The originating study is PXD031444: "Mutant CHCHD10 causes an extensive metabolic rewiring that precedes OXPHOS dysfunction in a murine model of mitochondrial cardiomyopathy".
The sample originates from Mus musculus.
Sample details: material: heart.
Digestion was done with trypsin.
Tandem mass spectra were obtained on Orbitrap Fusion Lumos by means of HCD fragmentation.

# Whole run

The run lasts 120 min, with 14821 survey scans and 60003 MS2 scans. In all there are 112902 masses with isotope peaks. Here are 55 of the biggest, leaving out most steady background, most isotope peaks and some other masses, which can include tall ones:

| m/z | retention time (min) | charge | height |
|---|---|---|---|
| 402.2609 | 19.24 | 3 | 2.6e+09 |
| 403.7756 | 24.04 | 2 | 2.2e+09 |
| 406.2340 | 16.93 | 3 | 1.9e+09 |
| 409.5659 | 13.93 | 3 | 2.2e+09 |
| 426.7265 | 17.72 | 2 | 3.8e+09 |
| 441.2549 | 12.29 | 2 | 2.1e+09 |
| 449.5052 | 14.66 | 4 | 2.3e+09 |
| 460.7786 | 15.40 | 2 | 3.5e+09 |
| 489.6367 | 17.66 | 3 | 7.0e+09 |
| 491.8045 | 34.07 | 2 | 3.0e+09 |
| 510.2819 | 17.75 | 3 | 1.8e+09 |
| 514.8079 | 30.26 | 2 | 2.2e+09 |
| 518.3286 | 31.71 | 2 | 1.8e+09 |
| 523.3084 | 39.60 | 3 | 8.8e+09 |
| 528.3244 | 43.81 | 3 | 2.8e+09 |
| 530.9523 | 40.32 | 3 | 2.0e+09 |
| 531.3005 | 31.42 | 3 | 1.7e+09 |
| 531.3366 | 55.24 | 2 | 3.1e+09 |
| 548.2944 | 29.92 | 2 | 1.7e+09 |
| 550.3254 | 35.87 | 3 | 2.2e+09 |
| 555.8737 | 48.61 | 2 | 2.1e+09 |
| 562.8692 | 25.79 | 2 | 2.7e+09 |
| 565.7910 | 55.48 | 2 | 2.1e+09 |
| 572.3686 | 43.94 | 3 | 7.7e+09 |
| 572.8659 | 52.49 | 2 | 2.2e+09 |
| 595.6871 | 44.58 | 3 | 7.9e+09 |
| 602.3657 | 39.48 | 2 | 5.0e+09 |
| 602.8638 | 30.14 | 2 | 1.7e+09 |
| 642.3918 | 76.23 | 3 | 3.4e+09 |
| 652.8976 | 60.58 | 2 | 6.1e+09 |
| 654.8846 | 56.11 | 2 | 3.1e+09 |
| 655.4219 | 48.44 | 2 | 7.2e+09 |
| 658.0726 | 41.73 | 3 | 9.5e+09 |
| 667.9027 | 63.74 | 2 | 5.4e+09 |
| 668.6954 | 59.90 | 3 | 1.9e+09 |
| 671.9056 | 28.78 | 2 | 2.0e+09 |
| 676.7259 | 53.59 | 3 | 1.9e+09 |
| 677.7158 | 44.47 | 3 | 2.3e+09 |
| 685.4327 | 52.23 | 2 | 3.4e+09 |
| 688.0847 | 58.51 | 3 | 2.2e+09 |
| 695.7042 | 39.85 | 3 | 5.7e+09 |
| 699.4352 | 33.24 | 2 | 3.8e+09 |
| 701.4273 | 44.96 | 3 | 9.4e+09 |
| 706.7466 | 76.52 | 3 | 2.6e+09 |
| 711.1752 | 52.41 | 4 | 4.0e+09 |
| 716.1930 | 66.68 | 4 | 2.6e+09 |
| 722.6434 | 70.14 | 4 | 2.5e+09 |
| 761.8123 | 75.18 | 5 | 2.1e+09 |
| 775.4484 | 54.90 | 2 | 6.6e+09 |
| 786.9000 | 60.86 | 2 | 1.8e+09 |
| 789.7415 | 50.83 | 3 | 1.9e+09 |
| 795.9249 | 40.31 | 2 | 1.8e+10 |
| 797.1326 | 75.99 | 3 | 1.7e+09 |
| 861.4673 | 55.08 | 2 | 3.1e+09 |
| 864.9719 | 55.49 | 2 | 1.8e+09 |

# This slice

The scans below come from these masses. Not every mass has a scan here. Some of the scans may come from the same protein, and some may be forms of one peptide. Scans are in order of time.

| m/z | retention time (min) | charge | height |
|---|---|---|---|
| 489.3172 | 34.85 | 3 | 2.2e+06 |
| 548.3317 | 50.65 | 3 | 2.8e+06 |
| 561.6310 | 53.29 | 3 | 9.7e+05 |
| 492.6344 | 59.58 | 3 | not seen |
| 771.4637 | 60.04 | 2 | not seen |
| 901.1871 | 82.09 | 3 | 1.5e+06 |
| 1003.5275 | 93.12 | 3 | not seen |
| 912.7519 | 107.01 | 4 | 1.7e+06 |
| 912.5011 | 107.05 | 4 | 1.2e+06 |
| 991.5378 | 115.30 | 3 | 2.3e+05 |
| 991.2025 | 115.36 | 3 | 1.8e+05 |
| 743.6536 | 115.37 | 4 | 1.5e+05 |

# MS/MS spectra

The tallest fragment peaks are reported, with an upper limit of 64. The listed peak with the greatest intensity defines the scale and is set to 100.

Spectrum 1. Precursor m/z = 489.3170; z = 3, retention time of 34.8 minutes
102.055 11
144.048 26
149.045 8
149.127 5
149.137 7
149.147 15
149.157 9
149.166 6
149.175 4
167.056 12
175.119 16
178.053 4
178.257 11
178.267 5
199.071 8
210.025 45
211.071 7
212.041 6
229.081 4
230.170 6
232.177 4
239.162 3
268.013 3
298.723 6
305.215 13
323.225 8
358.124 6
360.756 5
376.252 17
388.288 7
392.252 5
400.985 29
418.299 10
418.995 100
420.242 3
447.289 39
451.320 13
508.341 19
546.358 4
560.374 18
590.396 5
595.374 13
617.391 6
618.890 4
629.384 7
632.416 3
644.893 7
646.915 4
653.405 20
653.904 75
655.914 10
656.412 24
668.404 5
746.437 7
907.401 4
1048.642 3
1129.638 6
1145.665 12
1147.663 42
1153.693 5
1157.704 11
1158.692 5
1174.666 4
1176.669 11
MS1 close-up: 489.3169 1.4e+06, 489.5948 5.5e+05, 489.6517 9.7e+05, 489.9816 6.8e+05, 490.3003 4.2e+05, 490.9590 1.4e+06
Best hit: (tmtpro)-LQAEIK(tmtpro)R (50%)
Source protein: Desmoplakin (Dsp, E9Q557), if the peptide is right
What each peak is: 175.119 = y1, 305.215 = tag ion, 102.055 = imm E, 418.299 = b1, 746.437 = b4, 617.391 = b3, 590.396 = y2-NH3, 360.756 = y3^2, 546.358 = b2, 1048.642 = y6

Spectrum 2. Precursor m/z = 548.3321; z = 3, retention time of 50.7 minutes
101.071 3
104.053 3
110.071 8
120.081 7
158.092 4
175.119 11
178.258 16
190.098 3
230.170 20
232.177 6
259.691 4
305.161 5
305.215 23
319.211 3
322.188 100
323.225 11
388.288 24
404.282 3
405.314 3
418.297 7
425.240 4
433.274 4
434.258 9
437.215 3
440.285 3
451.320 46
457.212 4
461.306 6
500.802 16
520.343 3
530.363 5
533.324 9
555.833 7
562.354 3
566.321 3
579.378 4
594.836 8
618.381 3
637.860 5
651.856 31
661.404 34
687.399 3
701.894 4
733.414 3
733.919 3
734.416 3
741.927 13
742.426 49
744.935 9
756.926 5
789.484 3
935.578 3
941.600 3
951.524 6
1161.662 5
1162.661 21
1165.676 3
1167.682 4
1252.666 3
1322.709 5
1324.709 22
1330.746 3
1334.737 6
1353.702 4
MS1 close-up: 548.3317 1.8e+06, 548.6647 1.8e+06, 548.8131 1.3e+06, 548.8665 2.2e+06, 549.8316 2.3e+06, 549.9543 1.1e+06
Best hit: (tmtpro)-IDK(tmtpro)QIDFR (95%)
Source protein: Desmoplakin (Dsp, E9Q557)
What each peak is: 322.188 = y2, 661.404 = b6^2, 305.215 = tag ion, 175.119 = y1, 533.324 = b2, 120.081 = imm F, 418.297 = b1, 555.833 = y6^2, 305.161 = y2-NH3, 158.092 = y1-NH3, 789.484 = internal-DK(tmtpro)QI, 101.071 = imm Q, 437.215 = y3

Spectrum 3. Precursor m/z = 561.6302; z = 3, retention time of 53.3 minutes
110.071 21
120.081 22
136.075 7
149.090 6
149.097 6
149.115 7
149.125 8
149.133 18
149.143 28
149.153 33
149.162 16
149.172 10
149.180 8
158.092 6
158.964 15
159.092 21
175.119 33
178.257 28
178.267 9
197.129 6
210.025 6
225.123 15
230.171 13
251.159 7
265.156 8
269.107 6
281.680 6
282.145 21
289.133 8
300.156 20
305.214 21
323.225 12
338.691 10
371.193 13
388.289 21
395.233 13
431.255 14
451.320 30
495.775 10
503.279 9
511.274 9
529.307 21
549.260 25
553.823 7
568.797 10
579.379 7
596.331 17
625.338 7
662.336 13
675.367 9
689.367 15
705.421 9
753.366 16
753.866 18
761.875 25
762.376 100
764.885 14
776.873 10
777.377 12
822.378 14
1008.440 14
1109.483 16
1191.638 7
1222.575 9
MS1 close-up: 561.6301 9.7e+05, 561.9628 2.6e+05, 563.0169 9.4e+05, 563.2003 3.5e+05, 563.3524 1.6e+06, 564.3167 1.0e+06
Best hit: (tmtpro)-RLTGEC(cam)LGWMR (99%)
Source protein: Desmoplakin (Dsp, E9Q557)
What each peak is: 175.119 = y1, 549.260 = y4, 305.214 = tag ion, 159.092 = imm W, 596.331 = b8^2, 1109.483 = y9, 689.367 = b9^2, 431.255 = b5^2, 1008.440 = y8, 822.378 = y6, 662.336 = y5, 511.274 = b6^2, 1222.575 = y10, 289.133 = y2-NH3, 1191.638 = b8, 158.092 = y1-NH3

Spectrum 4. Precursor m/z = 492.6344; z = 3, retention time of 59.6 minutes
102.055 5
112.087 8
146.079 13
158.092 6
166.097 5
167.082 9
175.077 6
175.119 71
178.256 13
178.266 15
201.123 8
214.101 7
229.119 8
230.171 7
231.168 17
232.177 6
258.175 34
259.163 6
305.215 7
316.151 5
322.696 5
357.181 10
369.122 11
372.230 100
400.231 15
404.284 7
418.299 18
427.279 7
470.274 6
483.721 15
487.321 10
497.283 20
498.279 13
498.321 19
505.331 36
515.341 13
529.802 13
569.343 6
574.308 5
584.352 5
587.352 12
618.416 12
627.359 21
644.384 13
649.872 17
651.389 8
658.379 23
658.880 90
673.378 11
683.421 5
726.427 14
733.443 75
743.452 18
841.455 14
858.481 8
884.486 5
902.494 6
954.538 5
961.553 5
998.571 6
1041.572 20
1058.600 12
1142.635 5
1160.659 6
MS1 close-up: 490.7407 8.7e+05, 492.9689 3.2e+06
Best hit: (tmtpro)-LSLDVEALRR (99%)
Source protein: Desmoplakin (Dsp, E9Q557)
What each peak is: 372.230 = y6^2, 733.443 = b4, 175.119 = y1, 505.331 = b2, 258.175 = y4^2, 627.359 = y5-NH3, 1041.572 = y9-NH3, 743.452 = y6, 418.299 = b1, 726.427 = y6-NH3, 841.455 = y7-NH3, 529.802 = y9^2, 515.341 = y4, 644.384 = y5, 1058.600 = y9, 618.416 = b3, 487.321 = b2-H2O, 651.389 = b9^2, 201.123 = internal-SL, 112.087 = imm R-NH3, 229.119 = internal-LD, 858.481 = y7, 427.279 = y3-NH3, 305.215 = tag ion, 158.092 = y1-NH3, 470.274 = internal-EALR, 102.055 = imm E, 961.553 = b6, 322.696 = y5^2, 316.151 = internal-SLD, 954.538 = y8-NH3

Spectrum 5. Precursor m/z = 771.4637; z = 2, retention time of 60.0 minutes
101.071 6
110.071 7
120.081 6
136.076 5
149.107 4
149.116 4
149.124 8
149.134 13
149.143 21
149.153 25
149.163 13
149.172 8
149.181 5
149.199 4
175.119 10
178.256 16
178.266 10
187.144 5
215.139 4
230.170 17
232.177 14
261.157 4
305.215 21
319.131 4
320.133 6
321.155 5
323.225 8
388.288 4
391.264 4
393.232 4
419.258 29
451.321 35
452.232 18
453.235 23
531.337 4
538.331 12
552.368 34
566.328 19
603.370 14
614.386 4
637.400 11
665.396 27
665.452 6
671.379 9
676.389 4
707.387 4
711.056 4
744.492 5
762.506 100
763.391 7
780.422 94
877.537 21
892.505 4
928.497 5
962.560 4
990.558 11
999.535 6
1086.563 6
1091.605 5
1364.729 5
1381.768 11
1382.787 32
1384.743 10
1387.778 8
Best hit: (tmtpro)-NFVDPITK(tmtpro) (99%)
Source protein: Desmoplakin (Dsp, E9Q557)
What each peak is: 762.506 = y4, 780.422 = b4, 451.321 = y1, 552.368 = y2, 419.258 = b1, 665.396 = b3, 877.537 = y5, 305.215 = tag ion, 566.328 = b2, 538.331 = a2, 990.558 = b6, 637.400 = a3, 763.391 = b4-NH3, 665.452 = y3, 120.081 = imm F, 187.144 = internal-IT-CO, 1091.605 = b7, 744.492 = y4-H2O, 962.560 = a6, 391.264 = a1, 215.139 = internal-IT

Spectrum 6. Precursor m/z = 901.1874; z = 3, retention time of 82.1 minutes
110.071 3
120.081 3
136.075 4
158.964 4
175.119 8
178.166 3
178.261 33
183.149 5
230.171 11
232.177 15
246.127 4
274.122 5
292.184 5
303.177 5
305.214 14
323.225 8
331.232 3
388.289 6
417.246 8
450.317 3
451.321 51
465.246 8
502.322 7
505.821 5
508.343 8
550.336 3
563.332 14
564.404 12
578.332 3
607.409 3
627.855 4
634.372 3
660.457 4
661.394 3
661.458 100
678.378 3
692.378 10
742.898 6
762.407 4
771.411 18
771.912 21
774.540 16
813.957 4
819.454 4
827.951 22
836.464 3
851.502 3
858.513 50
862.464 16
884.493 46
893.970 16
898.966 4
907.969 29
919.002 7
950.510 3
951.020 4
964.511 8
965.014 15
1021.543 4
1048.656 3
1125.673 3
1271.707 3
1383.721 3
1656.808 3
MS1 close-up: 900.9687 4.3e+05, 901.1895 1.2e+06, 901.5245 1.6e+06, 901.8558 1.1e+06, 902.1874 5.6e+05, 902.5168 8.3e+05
Best hit: (tmtpro)-C(cam)IK(tmtpro)DEETGLC(cam)LLPLK(tmtpro) (99%)
Source protein: Desmoplakin (Dsp, E9Q557)
What each peak is: 661.458 = y3, 451.321 = y1, 907.969 = b10^2, 827.951 = b9^2, 771.912 = b8^2 13C, 771.411 = b8^2, 774.540 = y4, 965.014 = b11^2 13C, 563.332 = b4^2, 305.214 = tag ion, 564.404 = y2, 692.378 = b6^2, 964.511 = b11^2, 465.246 = b1, 742.898 = b7^2, 274.122 = internal-LC(cam), 505.821 = b3^2, 898.966 = b10-H2O^2, 762.407 = b8-H2O^2, 627.855 = b5^2, 246.127 = internal-LC(cam)-CO, 578.332 = b2, 550.336 = a2, 331.232 = y3^2, 1125.673 = b4

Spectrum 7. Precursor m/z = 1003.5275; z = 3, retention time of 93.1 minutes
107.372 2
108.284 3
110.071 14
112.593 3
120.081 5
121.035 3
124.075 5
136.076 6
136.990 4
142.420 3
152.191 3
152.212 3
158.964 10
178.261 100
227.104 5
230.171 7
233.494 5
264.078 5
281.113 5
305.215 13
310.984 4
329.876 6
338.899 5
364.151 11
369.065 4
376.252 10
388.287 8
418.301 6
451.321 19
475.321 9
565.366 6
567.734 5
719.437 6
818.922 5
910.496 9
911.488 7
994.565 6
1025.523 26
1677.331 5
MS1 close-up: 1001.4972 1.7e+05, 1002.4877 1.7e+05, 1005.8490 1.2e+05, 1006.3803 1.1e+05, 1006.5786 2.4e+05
Best hit: (tmtpro)-AVTGYNDPETGNIISLFQAM(ox)NK(tmtpro) as its M+1 isotope (75%); or (tmtpro)-AVTGYNDPETGN(deam)IISLFQAM(ox)NK(tmtpro) (15%)
Source protein: Desmoplakin (Dsp, E9Q557)
What each peak is (first sequence): 1025.523 = b7, 451.321 = y1, 305.215 = tag ion, 376.252 = b1, 910.496 = b6, 475.321 = b2, 911.488 = y5, 719.437 = y4-CH4SO, 565.366 = y2, 136.076 = imm Y, 994.565 = y6-CH4SO, 120.081 = imm F

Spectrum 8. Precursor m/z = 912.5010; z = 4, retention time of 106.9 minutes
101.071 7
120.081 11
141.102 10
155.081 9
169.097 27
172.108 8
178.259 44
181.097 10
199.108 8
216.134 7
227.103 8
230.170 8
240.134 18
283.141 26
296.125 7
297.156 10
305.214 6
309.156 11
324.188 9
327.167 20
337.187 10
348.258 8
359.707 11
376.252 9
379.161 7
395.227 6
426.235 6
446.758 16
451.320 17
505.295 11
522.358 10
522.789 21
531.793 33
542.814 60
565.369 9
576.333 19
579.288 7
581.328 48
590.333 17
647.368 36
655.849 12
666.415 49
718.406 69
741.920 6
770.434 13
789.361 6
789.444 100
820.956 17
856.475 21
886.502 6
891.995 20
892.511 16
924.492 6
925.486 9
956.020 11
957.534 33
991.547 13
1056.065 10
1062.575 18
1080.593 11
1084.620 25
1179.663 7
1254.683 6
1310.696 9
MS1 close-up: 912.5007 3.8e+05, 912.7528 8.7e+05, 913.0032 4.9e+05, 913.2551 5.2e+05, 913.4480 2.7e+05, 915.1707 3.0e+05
Best hit: (tmtpro)-FITPESTVMLLEAQAATGGIIDPHRNEK(tmtpro) (99%)
Source protein: Desmoplakin (Dsp, E9Q557)
What each peak is: 542.814 = y6^2, 666.415 = b3, 1084.620 = y6, 856.475 = y13^2, 891.995 = y14^2, 1062.575 = b7-H2O, 451.320 = y1, 820.956 = y12^2, 892.511 = b5, 991.547 = y16^2, 770.434 = y11^2, 956.020 = y15^2, 1080.593 = b7, 120.081 = imm F, 1056.065 = y17^2, 565.369 = b2, 1310.696 = b9, 101.071 = imm Q, 1179.663 = b8, 305.214 = tag ion, 741.920 = y10^2

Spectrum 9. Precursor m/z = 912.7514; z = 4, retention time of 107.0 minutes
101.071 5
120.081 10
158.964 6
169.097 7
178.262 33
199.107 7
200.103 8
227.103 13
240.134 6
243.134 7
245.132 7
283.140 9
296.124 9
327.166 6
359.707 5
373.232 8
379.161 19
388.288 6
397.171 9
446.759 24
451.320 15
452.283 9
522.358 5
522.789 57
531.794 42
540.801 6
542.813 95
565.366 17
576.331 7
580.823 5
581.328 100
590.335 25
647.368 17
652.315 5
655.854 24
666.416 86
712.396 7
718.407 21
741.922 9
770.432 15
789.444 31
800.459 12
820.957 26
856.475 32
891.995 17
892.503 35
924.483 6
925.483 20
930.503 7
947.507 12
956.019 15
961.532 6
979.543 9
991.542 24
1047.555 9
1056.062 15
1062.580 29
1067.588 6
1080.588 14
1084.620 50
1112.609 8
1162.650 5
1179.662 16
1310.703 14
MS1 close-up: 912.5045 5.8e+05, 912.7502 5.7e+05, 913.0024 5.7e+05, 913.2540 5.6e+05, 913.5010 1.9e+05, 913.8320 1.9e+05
Best hit: (tmtpro)-FITPESTVMLLEAQAATGGIIDPHRNEK(tmtpro) as its M+1 isotope (99%)
Source protein: Desmoplakin (Dsp, E9Q557)
What each peak is: 542.813 = y6^2, 666.416 = b3, 1084.620 = y6, 892.503 = b5, 856.475 = y13^2, 1062.580 = b7-H2O, 820.957 = y12^2, 991.542 = y16^2, 891.995 = y14^2, 565.366 = b2, 1179.662 = b8, 451.320 = y1, 956.019 = y15^2, 1056.062 = y17^2, 770.432 = y11^2, 1310.703 = b9, 1080.588 = b7, 227.103 = internal-PE, 947.507 = y15-NH3^2, 120.081 = imm F, 452.283 = b1, 1047.555 = y17-NH3^2, 741.922 = y10^2, 979.543 = b6, 1112.609 = y18^2, 200.103 = internal-AQ, 243.134 = internal-LE, 199.107 = internal-TP, 245.132 = internal-ML, 1067.588 = y6-NH3, 961.532 = b6-H2O, 101.071 = imm Q

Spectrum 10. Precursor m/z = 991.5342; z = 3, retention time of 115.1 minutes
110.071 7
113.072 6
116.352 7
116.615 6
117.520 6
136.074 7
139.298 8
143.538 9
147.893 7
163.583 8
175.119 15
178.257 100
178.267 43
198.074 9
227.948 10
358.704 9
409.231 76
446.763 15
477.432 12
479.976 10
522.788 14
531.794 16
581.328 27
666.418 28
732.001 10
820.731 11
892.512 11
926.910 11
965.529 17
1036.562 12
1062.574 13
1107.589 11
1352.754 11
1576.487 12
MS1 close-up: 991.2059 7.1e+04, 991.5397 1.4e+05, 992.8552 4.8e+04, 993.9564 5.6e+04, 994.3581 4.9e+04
Best hit: (tmtpro)-FITPESTVMLLEAQAATGGIIDPHR as its M+1 isotope (80%); or (tmtpro)-FITPESTVMLLEAQ(deam)AATGGIIDPHR (5%)
Source protein: Desmoplakin (Dsp, E9Q557)
What each peak is (first sequence): 409.231 = y3, 666.418 = b3, 965.529 = y9, 175.119 = y1, 1062.574 = b7-H2O, 1036.562 = y10, 892.512 = b5, 1107.589 = y11, 110.071 = imm H

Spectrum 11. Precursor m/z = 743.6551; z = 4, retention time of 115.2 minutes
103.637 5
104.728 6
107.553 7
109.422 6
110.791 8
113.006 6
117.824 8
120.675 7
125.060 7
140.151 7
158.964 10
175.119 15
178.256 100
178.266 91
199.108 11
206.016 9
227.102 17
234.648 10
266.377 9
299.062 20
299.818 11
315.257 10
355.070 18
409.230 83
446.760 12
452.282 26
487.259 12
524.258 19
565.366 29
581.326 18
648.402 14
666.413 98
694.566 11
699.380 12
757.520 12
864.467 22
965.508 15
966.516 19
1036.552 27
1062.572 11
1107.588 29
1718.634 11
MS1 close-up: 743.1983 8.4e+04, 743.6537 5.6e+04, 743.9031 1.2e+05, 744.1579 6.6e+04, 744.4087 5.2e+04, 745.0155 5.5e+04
Relative to scan 8, the neutral mass is about 675.38 Da lighter. Recurring here: scan 8's b2 and b3. Shifted by that mass: scan 8's y6 to 409.230 (y3 here).
Best hit: (tmtpro)-FITPESTVMLLEAQAATGGIIDPHR (90%)
Source protein: Desmoplakin (Dsp, E9Q557)
What each peak is: 666.413 = b3, 409.230 = y3, 1107.588 = y11, 565.366 = b2, 1036.552 = y10, 452.282 = b1, 864.467 = y8, 524.258 = y4, 227.102 = internal-PE, 965.508 = y9, 175.119 = y1, 648.402 = b3-H2O, 487.259 = internal-MLLE, 199.108 = internal-TP, 1062.572 = b7-H2O

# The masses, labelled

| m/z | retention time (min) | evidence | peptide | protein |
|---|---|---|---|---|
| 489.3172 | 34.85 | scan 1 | (tmtpro)-LQAEIK(tmtpro)R (only a guess) | Dsp, if the peptide is right |
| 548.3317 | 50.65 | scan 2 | (tmtpro)-IDK(tmtpro)QIDFR | Dsp |
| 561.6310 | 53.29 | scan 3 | (tmtpro)-RLTGEC(cam)LGWMR | Dsp |
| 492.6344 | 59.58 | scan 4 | (tmtpro)-LSLDVEALRR | Dsp |
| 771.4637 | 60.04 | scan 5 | (tmtpro)-NFVDPITK(tmtpro) | Dsp |
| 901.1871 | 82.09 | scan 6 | (tmtpro)-C(cam)IK(tmtpro)DEETGLC(cam)LLPLK(tmtpro) | Dsp |
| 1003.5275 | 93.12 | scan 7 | (tmtpro)-AVTGYNDPETGNIISLFQAM(ox)NK(tmtpro) as its M+1 isotope (uncertain) | Dsp |
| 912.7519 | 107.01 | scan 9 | (tmtpro)-FITPESTVMLLEAQAATGGIIDPHRNEK(tmtpro) as its M+1 isotope | Dsp |
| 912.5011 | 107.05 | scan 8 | (tmtpro)-FITPESTVMLLEAQAATGGIIDPHRNEK(tmtpro) | Dsp |
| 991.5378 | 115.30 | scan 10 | (tmtpro)-FITPESTVMLLEAQAATGGIIDPHR as its M+1 isotope (uncertain) | Dsp |
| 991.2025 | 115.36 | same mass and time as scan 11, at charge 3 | (tmtpro)-FITPESTVMLLEAQAATGGIIDPHR | Dsp |
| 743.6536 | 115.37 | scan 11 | (tmtpro)-FITPESTVMLLEAQAATGGIIDPHR | Dsp |

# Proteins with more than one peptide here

- Scans 2, 3, 4, 5, 6, 7, 8, 9, 10 and 11: 8 peptides of Desmoplakin (Dsp, E9Q557). These scans cover residues 198-208, 882-889, 1669-1678, 2051-2078, 2183-2190, 2347-2368 and 2445-2459 of its 2883 residues. Scan 1 may belong here too.